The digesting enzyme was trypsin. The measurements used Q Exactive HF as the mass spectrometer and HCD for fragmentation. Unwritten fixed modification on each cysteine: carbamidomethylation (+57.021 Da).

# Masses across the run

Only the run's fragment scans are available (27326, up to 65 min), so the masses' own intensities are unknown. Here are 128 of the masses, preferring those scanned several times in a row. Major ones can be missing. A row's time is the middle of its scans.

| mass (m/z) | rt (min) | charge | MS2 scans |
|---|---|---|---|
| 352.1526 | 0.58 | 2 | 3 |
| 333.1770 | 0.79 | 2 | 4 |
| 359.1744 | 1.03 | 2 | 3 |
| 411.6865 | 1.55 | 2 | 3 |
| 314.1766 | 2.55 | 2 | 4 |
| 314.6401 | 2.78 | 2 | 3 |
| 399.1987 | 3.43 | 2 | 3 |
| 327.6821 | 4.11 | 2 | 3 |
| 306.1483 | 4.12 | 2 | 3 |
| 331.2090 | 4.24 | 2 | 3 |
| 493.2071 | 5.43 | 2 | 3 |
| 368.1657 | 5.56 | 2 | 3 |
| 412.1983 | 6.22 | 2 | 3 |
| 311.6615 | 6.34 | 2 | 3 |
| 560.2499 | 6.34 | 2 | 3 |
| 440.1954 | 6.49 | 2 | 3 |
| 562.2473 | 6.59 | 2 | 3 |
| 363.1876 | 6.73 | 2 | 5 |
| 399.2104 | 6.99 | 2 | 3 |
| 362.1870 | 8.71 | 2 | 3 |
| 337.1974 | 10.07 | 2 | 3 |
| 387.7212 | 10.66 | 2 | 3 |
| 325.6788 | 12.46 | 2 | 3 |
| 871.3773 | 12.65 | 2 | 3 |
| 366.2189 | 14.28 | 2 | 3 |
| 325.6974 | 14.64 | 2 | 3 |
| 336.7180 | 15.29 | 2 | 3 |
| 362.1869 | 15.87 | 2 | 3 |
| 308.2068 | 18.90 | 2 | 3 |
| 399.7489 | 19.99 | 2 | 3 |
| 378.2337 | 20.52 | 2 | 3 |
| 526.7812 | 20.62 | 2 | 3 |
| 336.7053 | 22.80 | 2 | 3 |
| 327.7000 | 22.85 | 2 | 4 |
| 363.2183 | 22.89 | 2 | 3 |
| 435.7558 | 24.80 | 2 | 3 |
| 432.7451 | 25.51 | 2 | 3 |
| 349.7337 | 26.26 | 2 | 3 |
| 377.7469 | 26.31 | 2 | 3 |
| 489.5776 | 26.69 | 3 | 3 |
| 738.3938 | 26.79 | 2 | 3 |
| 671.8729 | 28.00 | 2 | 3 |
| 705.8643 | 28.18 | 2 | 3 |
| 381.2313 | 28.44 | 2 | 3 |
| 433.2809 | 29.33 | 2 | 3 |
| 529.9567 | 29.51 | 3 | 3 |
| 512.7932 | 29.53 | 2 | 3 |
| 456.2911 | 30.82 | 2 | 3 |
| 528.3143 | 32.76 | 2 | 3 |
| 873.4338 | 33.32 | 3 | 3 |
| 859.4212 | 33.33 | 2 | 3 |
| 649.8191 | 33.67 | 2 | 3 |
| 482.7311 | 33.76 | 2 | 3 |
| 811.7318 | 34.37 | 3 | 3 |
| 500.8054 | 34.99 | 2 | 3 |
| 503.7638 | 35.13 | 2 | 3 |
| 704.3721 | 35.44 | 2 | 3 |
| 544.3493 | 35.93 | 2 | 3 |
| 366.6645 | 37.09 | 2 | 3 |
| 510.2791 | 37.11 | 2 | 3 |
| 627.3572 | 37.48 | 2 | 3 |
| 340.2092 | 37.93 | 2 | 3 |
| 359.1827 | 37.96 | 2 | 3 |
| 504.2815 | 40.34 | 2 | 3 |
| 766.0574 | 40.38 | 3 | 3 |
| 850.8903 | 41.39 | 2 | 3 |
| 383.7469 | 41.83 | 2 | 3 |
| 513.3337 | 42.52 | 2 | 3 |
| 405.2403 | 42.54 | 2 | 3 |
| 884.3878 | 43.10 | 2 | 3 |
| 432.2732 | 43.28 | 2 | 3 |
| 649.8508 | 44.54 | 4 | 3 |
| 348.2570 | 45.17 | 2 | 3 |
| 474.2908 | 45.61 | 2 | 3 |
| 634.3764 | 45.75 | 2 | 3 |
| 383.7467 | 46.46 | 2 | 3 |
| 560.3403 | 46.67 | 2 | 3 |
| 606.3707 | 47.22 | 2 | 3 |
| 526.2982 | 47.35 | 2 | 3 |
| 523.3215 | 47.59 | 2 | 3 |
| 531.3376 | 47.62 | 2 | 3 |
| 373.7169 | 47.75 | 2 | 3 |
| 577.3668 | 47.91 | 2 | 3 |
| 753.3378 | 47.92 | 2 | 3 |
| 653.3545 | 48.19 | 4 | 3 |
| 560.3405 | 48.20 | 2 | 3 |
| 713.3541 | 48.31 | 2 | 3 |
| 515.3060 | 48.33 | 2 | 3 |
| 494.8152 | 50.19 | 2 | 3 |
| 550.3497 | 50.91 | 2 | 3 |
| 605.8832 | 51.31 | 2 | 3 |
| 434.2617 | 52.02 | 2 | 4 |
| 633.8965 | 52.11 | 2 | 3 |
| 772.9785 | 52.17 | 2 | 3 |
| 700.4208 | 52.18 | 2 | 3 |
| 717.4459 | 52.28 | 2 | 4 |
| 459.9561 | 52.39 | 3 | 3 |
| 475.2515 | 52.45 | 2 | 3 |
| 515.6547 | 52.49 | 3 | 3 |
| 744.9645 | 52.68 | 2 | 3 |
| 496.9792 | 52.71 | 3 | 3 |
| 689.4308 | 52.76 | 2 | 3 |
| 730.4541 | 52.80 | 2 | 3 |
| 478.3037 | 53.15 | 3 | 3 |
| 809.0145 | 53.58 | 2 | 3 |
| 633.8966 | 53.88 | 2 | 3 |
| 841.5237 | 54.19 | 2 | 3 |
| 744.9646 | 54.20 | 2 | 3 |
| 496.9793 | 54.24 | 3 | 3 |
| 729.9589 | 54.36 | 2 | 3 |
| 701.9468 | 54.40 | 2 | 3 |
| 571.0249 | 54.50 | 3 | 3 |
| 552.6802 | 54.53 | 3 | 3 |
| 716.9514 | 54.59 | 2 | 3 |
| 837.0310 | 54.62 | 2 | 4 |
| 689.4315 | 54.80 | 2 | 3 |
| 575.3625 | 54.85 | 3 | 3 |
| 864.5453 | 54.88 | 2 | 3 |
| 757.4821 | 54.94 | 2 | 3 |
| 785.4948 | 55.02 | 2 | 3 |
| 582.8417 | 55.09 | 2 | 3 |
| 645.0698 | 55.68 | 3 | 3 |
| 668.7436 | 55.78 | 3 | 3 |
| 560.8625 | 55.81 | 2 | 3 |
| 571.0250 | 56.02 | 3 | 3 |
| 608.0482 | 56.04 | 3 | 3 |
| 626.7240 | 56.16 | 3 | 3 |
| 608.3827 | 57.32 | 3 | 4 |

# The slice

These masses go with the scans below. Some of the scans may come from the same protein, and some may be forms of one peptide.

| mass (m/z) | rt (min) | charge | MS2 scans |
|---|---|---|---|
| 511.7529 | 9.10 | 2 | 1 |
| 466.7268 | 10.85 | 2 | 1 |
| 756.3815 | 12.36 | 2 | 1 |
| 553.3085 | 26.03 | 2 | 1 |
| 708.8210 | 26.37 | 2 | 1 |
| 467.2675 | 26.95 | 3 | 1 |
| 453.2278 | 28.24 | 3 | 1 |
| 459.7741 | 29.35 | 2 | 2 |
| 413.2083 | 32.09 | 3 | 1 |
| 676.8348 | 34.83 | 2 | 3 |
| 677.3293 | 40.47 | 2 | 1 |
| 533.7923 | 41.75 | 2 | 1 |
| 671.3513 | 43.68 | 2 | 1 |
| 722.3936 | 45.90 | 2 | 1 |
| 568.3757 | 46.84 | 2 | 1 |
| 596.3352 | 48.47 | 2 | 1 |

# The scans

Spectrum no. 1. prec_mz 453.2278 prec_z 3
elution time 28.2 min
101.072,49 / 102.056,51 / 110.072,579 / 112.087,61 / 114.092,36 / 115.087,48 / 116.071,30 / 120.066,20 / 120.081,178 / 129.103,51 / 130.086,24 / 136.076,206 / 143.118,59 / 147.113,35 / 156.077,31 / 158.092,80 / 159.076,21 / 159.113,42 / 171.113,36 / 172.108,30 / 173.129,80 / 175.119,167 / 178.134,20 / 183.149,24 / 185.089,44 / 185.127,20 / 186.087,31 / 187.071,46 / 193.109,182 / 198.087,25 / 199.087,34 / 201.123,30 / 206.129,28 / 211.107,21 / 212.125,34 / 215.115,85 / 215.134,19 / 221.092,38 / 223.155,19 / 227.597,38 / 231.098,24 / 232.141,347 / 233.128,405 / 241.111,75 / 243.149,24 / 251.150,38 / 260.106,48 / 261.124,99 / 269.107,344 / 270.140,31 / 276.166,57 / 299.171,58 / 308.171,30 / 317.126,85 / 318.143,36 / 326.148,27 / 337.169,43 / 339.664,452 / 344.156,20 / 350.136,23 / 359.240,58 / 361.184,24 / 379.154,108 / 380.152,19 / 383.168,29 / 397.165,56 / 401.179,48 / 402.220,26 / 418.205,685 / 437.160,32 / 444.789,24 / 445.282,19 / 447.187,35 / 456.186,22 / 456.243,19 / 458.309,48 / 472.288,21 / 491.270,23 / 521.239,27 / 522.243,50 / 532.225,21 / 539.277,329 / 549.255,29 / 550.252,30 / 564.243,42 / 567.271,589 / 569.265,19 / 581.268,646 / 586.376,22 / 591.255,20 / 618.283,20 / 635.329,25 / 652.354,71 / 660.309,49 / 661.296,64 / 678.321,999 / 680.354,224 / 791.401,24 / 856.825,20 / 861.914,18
Marked peaks:
mz,ion
101.072,imm. Q
102.056,imm. E
110.072,imm. H
112.087,imm. R-NH3
136.076,imm. Y
143.118,internal GL-CO
158.092,y1-NH3
159.076,internal GE-CO
171.113,internal GL
175.119,y1
186.087,internal QG
187.071,internal GE
199.087,b3++
215.115,y2-NH3
221.092,internal YG
227.597,b4++
232.141,y2
233.128,internal PY-CO
241.111,a2
260.106,internal MQ
261.124,internal PY
269.107,b2
299.171,internal QGL
317.126,internal MQG
318.143,internal PYG
339.664,y6++
344.156,y3-NH3
350.136,internal YGE
361.184,y3
379.154,b3-H2O
397.165,b3
401.179,y4-NH3
418.205,y4
437.160,b4-NH3
447.187,internal PYGE
539.277,a5
549.255,b5-H2O
564.243,y5-NH3
567.271,b5
581.268,y5
660.309,y6-H2O
661.296,y6-NH3
678.321,y6
680.354,b6
791.401,y7
Best candidate: HMQGLLPYGEGR
ID confidence: 99%

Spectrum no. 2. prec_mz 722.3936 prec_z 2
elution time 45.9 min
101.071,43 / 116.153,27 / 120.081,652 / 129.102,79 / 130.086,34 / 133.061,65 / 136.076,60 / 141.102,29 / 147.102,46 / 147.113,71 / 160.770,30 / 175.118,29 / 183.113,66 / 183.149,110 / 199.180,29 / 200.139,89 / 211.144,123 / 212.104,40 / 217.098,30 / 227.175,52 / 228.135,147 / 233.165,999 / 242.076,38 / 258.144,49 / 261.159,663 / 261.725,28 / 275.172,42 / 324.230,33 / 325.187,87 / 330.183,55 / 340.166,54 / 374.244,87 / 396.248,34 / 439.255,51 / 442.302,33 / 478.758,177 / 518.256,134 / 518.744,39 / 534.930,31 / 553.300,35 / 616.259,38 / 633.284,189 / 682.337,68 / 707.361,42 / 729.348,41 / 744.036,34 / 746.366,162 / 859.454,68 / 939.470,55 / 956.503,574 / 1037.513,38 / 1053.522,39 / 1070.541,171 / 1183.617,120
Marked peaks:
mz,ion
101.071,imm. Q
120.081,imm. F
129.102,y1-H2O
130.086,y1-NH3
147.113,y1
183.149,internal PL-CO
199.180,internal IL-CO
200.139,internal LN-CO
211.144,internal PL
212.104,internal NP
227.175,internal IL
228.135,internal LN
233.165,a2
258.144,y2-NH3
261.159,b2
275.172,y2
324.230,internal PLI
325.187,internal LNP
374.244,b3
439.255,internal PLID
478.758,y8++
518.256,y4
553.300,internal PLIDN
616.259,y5-NH3
633.284,y5
682.337,internal PLIDNE
729.348,y6-NH3
746.366,y6
859.454,y7
939.470,y8-NH3
956.503,y8
1053.522,y9-NH3
1070.541,y9
Best candidate: FILNPLIDNEQK
ID confidence: 99%

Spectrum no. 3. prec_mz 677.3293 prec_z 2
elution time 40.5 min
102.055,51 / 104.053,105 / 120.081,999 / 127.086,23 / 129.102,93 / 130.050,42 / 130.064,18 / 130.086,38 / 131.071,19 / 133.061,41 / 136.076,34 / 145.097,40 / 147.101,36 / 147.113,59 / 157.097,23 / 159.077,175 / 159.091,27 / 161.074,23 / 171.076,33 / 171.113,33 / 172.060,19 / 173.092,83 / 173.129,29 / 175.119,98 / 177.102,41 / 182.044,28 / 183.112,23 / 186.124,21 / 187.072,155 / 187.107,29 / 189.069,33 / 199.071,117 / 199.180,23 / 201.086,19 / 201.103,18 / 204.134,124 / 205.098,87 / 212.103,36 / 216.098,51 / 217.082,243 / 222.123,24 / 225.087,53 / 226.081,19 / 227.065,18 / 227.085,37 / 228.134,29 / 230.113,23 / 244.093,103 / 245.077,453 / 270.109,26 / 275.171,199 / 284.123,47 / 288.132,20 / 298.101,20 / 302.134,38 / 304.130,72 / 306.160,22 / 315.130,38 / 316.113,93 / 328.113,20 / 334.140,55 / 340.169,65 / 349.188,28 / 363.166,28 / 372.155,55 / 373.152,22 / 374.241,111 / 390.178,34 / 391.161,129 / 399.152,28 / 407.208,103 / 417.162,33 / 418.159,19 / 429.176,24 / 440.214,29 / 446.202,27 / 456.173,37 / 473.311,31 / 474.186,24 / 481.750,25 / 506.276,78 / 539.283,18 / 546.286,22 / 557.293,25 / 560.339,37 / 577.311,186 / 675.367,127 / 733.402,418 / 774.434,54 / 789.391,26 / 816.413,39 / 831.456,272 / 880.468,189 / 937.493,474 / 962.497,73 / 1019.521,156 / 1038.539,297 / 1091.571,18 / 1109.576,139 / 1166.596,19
Marked peaks:
mz,ion
102.055,imm. E
104.053,imm. M
120.081,imm. F
129.102,internal GV-CO
145.097,internal AT-CO
157.097,internal GV
159.077,internal TG
171.113,internal VA
173.092,internal AT
175.119,y1
177.102,internal GF-CO
201.086,internal EA
205.098,internal GF
212.103,internal ATG-H2O
217.082,a2
227.065,b2-H2O
228.134,internal GVA
230.113,internal ATG
245.077,b2
284.123,internal EAT-H2O
298.101,b3-H2O
302.134,internal EAT
306.160,y2
316.113,b3
363.166,internal TGFG
390.178,y3-NH3
399.152,b4-H2O
407.208,y3
417.162,b4
456.173,b5-H2O
474.186,b5
506.276,y4
546.286,y11-H2O++
577.311,y5
733.402,y7
880.468,y8
937.493,y9
1038.539,y10
1091.571,y11-H2O
1109.576,y11
Best candidate: N[Deamidated]EATGFGVAVTMR
ID confidence: 98%

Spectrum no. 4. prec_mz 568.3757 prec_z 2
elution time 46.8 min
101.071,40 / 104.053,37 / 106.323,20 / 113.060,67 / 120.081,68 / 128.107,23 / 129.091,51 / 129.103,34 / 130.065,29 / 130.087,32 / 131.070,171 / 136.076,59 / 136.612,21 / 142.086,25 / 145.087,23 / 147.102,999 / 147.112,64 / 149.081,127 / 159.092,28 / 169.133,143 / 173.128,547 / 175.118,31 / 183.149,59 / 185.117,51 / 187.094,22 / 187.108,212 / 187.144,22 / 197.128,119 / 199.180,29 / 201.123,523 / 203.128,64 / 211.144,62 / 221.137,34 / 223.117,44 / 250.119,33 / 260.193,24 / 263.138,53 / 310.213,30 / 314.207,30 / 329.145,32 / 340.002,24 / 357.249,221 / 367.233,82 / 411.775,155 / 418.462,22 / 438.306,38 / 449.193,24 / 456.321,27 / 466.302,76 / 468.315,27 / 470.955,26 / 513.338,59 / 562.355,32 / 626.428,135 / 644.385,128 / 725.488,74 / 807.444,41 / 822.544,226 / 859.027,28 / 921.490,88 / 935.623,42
Marked peaks:
mz,ion
129.103,y1-H2O
130.087,y1-NH3
147.112,y1
173.128,a2
201.123,b2
260.193,y2
310.213,internal VLP
314.207,b3
357.249,y3
367.233,internal PVIG
411.775,y8++
438.306,y4-H2O
456.321,y4
466.302,internal PVIGV
468.315,y9++
513.338,y5
626.428,y6
725.488,y7
822.544,y8
935.623,y9
Best candidate: TVLPVIGVPIK
ID confidence: 99%

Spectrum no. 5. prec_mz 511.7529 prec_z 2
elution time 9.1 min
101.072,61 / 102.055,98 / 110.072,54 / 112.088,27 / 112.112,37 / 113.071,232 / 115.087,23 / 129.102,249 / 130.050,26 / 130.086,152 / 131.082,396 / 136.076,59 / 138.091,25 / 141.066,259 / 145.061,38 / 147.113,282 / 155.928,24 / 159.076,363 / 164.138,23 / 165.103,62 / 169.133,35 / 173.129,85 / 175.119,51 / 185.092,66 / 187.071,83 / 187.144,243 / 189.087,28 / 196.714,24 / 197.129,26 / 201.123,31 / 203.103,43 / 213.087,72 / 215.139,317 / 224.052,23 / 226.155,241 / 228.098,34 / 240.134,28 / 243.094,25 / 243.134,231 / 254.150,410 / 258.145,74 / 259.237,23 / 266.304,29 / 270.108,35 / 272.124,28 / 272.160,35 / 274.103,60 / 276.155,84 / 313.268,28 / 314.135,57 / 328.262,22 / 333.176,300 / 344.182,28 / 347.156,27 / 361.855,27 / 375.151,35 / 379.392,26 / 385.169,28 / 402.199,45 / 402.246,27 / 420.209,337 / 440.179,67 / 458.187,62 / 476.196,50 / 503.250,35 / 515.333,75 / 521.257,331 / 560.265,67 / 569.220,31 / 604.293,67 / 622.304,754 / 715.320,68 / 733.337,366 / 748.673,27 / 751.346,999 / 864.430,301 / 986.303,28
Marked peaks:
mz,ion
102.055,imm. E
129.102,y1-H2O
130.086,y1-NH3
131.082,a2
141.066,b2-H2O
145.061,internal SG
147.113,y1
159.076,b2
185.092,internal TT-H2O
187.071,internal GE
187.144,internal TI-CO
189.087,internal TS
197.129,internal TI-H2O
203.103,internal TT
215.139,internal TI
243.134,internal IE
254.150,b3-H2O
258.145,y2-H2O
272.160,b3
274.103,internal SGE
276.155,y2
333.176,y3
344.182,internal TIE
347.156,internal TTSG
375.151,internal TSGE
402.199,y4-H2O
420.209,y4
521.257,y5
604.293,y6-H2O
622.304,y6
733.337,y7-H2O
751.346,y7
864.430,y8
Best candidate: GTIETTSGEK
ID confidence: 99%

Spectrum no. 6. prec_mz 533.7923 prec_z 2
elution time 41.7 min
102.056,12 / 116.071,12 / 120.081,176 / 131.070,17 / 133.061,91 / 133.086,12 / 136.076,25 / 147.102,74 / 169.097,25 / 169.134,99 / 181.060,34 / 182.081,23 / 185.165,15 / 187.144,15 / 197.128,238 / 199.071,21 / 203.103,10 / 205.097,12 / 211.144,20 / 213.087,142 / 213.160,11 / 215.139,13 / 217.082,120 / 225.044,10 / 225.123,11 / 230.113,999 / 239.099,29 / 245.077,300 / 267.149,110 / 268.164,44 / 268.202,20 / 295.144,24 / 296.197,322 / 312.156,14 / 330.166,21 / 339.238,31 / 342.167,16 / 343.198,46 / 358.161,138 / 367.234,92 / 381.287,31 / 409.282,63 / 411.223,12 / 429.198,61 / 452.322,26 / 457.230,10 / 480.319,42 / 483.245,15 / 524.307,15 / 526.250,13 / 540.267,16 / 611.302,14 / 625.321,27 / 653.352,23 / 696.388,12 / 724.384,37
Marked peaks:
mz,ion
102.056,imm. E
133.061,y1
169.097,internal AP
169.134,internal PV-CO
185.165,internal VI-CO
197.128,internal PV
211.144,internal IP
213.087,y2-NH3
213.160,internal VI
217.082,a2
230.113,y2
245.077,b2
268.164,internal APV
296.197,internal PVV
330.166,a3
343.198,y3
358.161,b3
367.234,internal APVV
409.282,internal PVVI
411.223,internal EIAP
429.198,b4
524.307,y5-NH3
526.250,b5
625.321,b6
696.388,a7
724.384,b7
Best candidate: DEIAPVVIPN
ID confidence: 99%

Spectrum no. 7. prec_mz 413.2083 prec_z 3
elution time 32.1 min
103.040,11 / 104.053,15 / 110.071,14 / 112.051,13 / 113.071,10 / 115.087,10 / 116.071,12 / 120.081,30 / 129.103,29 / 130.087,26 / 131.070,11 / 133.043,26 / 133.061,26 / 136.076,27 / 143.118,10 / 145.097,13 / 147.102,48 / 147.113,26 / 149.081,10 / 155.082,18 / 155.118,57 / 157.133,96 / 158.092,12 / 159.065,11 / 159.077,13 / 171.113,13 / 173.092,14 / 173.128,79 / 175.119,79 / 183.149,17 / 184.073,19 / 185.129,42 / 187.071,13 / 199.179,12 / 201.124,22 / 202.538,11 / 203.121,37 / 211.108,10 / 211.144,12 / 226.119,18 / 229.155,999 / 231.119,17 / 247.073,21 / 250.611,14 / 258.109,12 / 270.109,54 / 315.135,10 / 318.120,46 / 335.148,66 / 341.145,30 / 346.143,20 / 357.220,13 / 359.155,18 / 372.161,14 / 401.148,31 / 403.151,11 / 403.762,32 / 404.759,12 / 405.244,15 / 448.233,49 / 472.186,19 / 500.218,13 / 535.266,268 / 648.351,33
Marked peaks:
mz,ion
104.053,imm. M
133.043,imm. C(cam)
158.092,y1-NH3
175.119,y1
203.121,a2
231.119,b2
318.120,y2-NH3
335.148,y2
346.143,b3
359.155,internal DATA
448.233,y3
500.218,b5-H2O
535.266,y4
648.351,y5
Best candidate: VMDATAISLCR with an M+1 precursor
ID confidence: 99%

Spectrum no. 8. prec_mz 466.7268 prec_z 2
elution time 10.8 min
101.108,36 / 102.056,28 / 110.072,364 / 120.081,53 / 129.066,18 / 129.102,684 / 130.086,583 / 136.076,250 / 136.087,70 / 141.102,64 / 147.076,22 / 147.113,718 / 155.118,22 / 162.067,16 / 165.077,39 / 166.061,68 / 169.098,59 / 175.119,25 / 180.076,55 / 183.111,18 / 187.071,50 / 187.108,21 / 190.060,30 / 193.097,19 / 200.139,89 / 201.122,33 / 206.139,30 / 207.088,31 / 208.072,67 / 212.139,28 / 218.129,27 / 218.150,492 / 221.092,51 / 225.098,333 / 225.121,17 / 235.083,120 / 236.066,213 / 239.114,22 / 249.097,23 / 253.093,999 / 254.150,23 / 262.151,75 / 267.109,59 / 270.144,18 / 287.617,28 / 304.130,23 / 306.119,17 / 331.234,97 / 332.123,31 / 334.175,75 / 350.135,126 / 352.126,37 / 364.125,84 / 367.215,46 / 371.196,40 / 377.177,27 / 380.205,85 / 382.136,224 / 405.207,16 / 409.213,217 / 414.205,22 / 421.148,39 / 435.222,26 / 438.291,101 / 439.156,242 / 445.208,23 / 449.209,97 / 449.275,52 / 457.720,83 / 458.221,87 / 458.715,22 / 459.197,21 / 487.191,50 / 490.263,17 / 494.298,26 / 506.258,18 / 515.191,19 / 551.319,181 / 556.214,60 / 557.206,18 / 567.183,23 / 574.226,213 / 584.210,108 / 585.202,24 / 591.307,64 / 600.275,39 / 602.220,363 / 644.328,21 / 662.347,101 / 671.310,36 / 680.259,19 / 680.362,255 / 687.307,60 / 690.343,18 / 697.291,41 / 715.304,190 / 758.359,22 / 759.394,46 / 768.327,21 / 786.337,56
Marked peaks:
mz,ion
101.108,imm. K
102.056,imm. E
110.072,imm. H
129.102,y1-H2O
130.086,y1-NH3
136.076,imm. Y
147.113,y1
187.071,internal EG
193.097,internal GY-CO
200.139,y2-H2O
201.122,y2-NH3
218.150,y2
221.092,internal GY
225.098,a2
235.083,b2-H2O
239.114,internal HE-CO
249.097,internal HE-H2O
253.093,b2
267.109,internal HE
331.234,y3
332.123,internal EGY-H2O
334.175,internal GYL
350.135,internal EGY
364.125,b3-H2O
382.136,b3
409.213,y7++
421.148,b4-H2O
439.156,b4
457.720,p-H2O++
458.221,p-H2O++ isotope
487.191,internal HEGY
494.298,y4
551.319,y5
574.226,a5
584.210,b5-H2O
602.220,b5
662.347,y6-H2O
680.362,y6
687.307,a6
697.291,b6-H2O
715.304,b6
768.327,b7-H2O
786.337,b7
Best candidate: DHEGYLAK
ID confidence: 99%

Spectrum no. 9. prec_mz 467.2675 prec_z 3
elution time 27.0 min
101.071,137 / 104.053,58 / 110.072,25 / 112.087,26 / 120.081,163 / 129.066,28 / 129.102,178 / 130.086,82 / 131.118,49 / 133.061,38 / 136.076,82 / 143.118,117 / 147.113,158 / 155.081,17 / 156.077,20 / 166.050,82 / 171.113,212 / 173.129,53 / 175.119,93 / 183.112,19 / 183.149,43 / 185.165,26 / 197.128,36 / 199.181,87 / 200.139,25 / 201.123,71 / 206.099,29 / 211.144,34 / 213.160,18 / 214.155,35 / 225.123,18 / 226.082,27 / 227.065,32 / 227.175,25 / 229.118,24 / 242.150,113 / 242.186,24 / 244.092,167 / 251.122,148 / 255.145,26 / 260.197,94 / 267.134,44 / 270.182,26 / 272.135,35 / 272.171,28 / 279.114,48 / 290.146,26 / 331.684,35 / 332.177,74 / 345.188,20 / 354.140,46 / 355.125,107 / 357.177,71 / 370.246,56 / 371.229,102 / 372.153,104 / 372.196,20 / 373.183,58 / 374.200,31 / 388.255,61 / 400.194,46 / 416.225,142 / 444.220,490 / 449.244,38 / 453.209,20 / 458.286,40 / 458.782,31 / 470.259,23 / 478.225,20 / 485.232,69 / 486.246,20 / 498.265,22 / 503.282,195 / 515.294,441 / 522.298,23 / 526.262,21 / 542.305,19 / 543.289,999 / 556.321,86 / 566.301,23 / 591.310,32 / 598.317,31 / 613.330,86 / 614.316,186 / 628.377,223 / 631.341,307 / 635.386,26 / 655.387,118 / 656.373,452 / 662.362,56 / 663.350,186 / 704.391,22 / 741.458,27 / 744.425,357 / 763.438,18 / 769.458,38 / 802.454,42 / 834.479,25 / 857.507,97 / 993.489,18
Marked peaks:
mz,ion
101.071,imm. Q
112.087,imm. R-NH3
129.102,y1-H2O
130.086,y1-NH3
143.118,internal AV-CO
147.113,y1
171.113,internal AV
185.165,internal VI-CO
199.181,internal IL-CO
213.160,internal VI
214.155,internal LQ-CO
227.175,internal IL
242.150,internal LQ
242.186,y2-H2O
244.092,internal QD
260.197,y2
272.135,b2
345.188,a3
357.177,internal LQD
370.246,y3-H2O
371.229,y3-NH3
372.153,internal QDQ
373.183,b3
388.255,y3
416.225,a4
444.220,b4
470.259,internal ILQD
485.232,internal LQDQ
498.265,b9-NH3++
503.282,y4
515.294,a5
526.262,b5-NH3
543.289,b5
556.321,y10-NH3++
613.330,y5-H2O
614.316,y5-NH3
628.377,a6
631.341,y5
656.373,b6
741.458,a7
744.425,y6
769.458,b7
857.507,y7
Best candidate: RDTAVILQDQLK
ID confidence: 99%

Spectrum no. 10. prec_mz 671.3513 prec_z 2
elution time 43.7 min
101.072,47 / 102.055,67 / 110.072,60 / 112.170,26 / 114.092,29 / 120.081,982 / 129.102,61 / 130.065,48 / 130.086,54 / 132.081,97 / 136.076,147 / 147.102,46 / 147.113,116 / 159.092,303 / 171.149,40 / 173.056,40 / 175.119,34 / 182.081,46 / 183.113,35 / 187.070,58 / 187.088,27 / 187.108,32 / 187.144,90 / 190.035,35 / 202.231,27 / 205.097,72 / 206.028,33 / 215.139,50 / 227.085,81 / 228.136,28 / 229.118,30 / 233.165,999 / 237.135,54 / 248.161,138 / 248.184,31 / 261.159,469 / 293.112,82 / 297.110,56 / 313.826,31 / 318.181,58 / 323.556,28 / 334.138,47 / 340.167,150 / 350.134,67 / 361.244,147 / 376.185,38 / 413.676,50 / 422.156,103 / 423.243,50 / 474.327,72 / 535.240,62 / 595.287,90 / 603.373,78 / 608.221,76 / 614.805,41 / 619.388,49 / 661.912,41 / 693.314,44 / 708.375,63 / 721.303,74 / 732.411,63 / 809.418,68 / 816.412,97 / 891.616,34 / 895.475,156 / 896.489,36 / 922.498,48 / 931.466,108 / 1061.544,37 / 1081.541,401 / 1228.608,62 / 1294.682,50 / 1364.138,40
Marked peaks:
mz,ion
102.055,imm. E
120.081,imm. F
129.102,y1-H2O
130.086,y1-NH3
136.076,imm. Y
147.113,y1
187.070,internal GE
187.144,internal IT-CO
205.097,internal FG
215.139,internal IT
233.165,a2
248.161,y2
261.159,b2
293.112,internal EY
318.181,b3
334.138,internal FGE
350.134,internal GEY
361.244,y3
422.156,internal EYE
474.327,y4
535.240,internal YEEI
603.373,y5
614.805,y10++
732.411,y6
895.475,y7
1081.541,y9
1228.608,y10
Best candidate: LFGEYEEIITK
ID confidence: 99%

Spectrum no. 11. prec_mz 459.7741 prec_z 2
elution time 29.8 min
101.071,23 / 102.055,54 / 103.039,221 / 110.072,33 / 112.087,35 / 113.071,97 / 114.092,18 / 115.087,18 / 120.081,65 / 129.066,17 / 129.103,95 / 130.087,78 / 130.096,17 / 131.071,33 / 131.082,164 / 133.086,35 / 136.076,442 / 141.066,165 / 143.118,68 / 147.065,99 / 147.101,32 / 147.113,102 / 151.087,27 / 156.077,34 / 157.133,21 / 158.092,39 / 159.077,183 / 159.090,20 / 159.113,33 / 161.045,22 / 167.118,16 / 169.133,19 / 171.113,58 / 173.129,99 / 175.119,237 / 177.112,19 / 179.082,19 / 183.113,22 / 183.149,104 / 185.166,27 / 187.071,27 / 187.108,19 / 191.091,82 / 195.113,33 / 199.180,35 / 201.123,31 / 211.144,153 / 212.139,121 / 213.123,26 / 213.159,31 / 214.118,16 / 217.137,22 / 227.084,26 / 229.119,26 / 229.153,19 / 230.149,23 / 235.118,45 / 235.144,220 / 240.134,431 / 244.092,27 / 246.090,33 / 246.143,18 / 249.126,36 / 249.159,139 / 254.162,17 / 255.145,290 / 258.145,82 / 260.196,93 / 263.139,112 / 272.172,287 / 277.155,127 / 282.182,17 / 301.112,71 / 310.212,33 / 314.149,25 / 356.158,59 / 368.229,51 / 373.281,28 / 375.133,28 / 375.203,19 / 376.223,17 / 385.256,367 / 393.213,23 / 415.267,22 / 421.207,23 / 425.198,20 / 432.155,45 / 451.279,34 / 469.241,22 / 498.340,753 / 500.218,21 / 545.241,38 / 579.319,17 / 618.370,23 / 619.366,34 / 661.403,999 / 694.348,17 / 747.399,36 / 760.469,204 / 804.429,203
Marked peaks:
mz,ion
112.087,imm. R-NH3
131.082,a2
136.076,imm. Y
141.066,b2-H2O
158.092,y1-NH3
159.077,b2
173.129,internal TV-CO
175.119,y1
183.113,internal TV-H2O
183.149,internal IP-CO
201.123,internal TV
211.144,internal IP
230.149,a3
235.144,internal VY-CO
240.134,b3-H2O
249.159,internal YI-CO
254.162,y2-H2O
255.145,y2-NH3
258.145,b3
263.139,internal VY
272.172,y2
277.155,internal YI
368.229,y3-NH3
376.223,internal VYI
385.256,y3
393.213,a4
421.207,b4
498.340,y4
661.403,y5
760.469,y6
Best candidate: GTVYIIPR
ID confidence: 99%

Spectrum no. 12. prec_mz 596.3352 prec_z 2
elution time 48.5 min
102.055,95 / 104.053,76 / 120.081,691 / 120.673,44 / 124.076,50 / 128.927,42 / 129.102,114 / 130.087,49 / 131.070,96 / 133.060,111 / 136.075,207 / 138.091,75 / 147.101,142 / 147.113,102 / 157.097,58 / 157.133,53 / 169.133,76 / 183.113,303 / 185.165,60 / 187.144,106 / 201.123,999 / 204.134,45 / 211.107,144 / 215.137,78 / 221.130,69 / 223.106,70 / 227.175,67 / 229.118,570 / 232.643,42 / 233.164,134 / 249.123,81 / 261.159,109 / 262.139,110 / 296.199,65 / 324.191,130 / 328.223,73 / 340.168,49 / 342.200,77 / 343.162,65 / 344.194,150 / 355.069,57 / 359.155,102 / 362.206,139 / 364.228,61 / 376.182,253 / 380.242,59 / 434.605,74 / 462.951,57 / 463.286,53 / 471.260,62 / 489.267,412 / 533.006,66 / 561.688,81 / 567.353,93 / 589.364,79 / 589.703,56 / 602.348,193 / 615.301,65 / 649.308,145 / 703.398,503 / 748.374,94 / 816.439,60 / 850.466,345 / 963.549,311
Marked peaks:
mz,ion
102.055,a1
120.081,imm. F
129.102,y1-H2O
130.087,y1-NH3
147.113,y1
187.144,internal TI-CO
201.123,a2
211.107,b2-H2O
215.137,internal TI
221.130,internal FT-CO
227.175,internal IL
229.118,b2
233.164,internal LF-CO
249.123,internal FT
261.159,internal LF
262.139,y2
324.191,b3-H2O
328.223,internal TIL
342.200,b3
343.162,internal LND
344.194,internal LFT-H2O
359.155,y3-NH3
362.206,internal LFT
376.182,y3
471.260,b4-H2O
489.267,b4
602.348,y5
703.398,b6
850.466,y7
963.549,y8
Best candidate: EVLFTILNDK
ID confidence: 99%

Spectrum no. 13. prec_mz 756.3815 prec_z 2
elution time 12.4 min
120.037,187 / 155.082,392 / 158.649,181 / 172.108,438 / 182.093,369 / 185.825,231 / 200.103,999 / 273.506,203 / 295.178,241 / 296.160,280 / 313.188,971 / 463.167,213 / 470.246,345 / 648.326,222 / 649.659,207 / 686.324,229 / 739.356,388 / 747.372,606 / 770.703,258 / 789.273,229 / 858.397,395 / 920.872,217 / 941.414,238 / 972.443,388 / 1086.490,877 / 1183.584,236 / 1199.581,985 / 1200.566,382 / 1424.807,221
Marked peaks:
mz,ion
172.108,a2
182.093,b2-H2O
200.103,b2
295.178,b3-H2O
296.160,b3-NH3
313.188,b3
470.246,y4
648.326,y12-NH3++
686.324,y6
739.356,y7-H2O
747.372,p-H2O++
858.397,y8
972.443,y9
1086.490,y10
1199.581,y11
Best candidate: QAILNNTASEHSAR
ID confidence: 99%

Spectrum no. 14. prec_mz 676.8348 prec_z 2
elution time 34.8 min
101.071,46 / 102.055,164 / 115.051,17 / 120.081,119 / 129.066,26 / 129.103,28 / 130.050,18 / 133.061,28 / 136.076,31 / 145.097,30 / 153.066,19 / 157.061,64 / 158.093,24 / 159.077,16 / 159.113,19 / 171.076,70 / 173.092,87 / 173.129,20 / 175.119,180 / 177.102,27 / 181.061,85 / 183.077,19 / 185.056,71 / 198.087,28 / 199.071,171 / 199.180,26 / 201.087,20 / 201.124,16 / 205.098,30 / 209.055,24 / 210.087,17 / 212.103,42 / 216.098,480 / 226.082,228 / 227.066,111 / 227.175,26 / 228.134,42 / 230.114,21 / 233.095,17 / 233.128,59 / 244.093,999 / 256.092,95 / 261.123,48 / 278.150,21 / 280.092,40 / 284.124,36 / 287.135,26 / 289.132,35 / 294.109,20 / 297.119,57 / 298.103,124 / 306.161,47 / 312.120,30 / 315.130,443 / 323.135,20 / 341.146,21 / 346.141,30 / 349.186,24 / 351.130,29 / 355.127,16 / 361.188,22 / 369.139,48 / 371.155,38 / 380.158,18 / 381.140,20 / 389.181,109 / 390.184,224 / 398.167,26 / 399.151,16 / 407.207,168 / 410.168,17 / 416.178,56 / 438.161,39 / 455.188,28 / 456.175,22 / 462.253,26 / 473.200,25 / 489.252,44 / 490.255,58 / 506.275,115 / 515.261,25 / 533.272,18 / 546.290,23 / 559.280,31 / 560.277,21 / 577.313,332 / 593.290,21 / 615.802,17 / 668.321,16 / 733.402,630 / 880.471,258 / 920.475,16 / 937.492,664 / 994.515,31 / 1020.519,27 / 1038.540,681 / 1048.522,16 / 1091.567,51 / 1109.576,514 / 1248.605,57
Against scan 3, this peptide measures about 0.99 Da lighter. The peaks in common include scan 3's y3, y4, y5, y7, y8, y9, y10 and y11. Shifted by that mass: that scan's b2 to 244.093, b3 to 315.130, b4 to 416.178, b5 to 473.200.
Marked peaks:
mz,ion
102.055,imm. E
120.081,imm. F
145.097,internal AT-CO
158.093,y1-NH3
159.077,internal TG
173.092,internal AT
173.129,internal VT-CO
175.119,y1
177.102,internal GF-CO
183.077,internal EA-H2O
201.087,internal EA
201.124,internal VT
205.098,internal GF
212.103,internal ATG-H2O
216.098,a2
226.082,b2-H2O
227.066,b2-NH3
228.134,internal GVA
230.114,internal ATG
233.095,internal TM
244.093,b2
287.135,a3
289.132,y2-NH3
297.119,b3-H2O
298.103,b3-NH3
306.161,y2
315.130,b3
361.188,internal GFGV
390.184,y3-NH3
398.167,b4-H2O
399.151,b4-NH3
407.207,y3
416.178,b4
455.188,b5-H2O
456.175,b5-NH3
473.200,b5
489.252,y4-NH3
506.275,y4
546.290,y11-H2O++
577.313,y5
668.321,p-NH3++
733.402,y7
880.471,y8
937.492,y9
1038.540,y10
1091.567,y11-H2O
1109.576,y11
Best candidate: NEATGFGVAVTMR
ID confidence: 99%

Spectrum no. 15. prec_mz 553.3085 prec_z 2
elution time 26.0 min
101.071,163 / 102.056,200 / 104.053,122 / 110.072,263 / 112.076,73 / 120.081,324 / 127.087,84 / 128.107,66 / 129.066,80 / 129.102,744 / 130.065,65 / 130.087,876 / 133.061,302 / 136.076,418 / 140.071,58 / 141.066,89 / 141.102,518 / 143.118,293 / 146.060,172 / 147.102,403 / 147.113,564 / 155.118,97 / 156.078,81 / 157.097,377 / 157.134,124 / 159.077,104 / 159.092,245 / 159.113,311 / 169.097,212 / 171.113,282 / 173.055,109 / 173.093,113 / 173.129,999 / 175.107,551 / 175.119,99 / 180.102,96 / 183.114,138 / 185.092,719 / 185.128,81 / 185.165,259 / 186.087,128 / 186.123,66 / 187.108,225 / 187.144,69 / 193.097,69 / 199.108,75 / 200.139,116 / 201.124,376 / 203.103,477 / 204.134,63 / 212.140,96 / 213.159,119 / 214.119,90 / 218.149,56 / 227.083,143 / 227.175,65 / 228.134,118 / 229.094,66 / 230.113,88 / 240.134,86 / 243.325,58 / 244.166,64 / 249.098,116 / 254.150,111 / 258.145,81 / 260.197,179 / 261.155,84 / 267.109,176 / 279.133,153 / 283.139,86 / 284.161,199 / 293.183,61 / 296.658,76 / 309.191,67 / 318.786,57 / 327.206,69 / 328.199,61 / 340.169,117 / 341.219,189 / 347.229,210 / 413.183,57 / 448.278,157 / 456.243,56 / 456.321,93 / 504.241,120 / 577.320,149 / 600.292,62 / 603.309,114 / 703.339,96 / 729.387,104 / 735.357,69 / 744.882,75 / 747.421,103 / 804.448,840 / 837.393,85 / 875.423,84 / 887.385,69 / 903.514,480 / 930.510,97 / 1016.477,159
Marked peaks:
mz,ion
102.056,imm. E
129.102,y1-H2O
130.087,y1-NH3
147.113,y1
175.107,a2
185.092,b2-H2O
203.103,b2
214.119,internal VGG
228.134,internal GGI
240.134,internal TVG-H2O
258.145,internal TVG
260.197,y2
284.161,b3-H2O
347.229,y3
448.278,y4
577.320,y5
747.421,y7
804.448,y8
903.514,y9
Best candidate: TTVGGIETSIK
ID confidence: 99%

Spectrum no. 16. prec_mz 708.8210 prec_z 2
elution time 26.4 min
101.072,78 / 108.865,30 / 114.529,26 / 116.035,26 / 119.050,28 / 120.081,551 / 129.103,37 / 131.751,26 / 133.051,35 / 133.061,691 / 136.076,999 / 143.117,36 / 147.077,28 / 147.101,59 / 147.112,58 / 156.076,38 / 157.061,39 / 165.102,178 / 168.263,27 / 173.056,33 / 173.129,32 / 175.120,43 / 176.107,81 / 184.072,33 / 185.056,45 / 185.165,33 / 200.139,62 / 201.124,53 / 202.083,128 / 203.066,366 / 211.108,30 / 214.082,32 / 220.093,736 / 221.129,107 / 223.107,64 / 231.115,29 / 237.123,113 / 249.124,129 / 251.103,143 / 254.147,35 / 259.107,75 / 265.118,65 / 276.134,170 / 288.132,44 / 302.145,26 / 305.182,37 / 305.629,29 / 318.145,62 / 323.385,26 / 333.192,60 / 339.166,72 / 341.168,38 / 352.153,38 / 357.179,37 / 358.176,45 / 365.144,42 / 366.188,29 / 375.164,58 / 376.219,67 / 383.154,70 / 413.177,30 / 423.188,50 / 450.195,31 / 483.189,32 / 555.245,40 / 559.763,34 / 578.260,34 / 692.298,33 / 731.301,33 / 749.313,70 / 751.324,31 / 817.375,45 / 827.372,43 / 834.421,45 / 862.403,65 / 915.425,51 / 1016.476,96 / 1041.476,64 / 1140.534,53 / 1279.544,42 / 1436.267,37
Marked peaks:
mz,ion
116.035,y1-NH3
120.081,imm. F
133.061,y1
136.076,imm. Y
202.083,y2-H2O
203.066,y2-NH3
220.093,y2
221.129,a2
223.107,internal YS-CO
231.115,b2-H2O
237.123,internal TY-CO
249.124,b2
251.103,internal YS
265.118,internal TY
288.132,b3-H2O
365.144,y3-H2O
375.164,b4-H2O
383.154,y3
423.188,internal ATYS
450.195,b5
555.245,y5
578.260,b7
692.298,b8
731.301,b9-H2O
749.313,b9
862.403,b10
915.425,b11-H2O
1016.476,b12-H2O
Best candidate: FTGSGGANGIATYSN
ID confidence: 99%

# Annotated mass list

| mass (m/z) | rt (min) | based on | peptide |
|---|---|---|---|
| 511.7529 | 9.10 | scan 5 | GTIETTSGEK |
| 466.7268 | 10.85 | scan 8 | DHEGYLAK |
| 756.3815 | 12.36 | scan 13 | QAILNNTASEHSAR |
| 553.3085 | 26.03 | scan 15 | TTVGGIETSIK |
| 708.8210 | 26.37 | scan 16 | FTGSGGANGIATYSN |
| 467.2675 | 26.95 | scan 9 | RDTAVILQDQLK |
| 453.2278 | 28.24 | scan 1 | HMQGLLPYGEGR |
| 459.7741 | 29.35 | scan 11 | GTVYIIPR |
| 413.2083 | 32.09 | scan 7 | VMDATAISLCR with an M+1 precursor |
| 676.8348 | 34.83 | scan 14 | NEATGFGVAVTMR |
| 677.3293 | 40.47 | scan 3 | N[Deamidated]EATGFGVAVTMR |
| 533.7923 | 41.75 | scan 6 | DEIAPVVIPN |
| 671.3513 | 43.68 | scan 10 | LFGEYEEIITK |
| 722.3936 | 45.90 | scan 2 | FILNPLIDNEQK |
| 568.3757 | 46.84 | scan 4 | TVLPVIGVPIK |
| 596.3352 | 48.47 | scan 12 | EVLFTILNDK |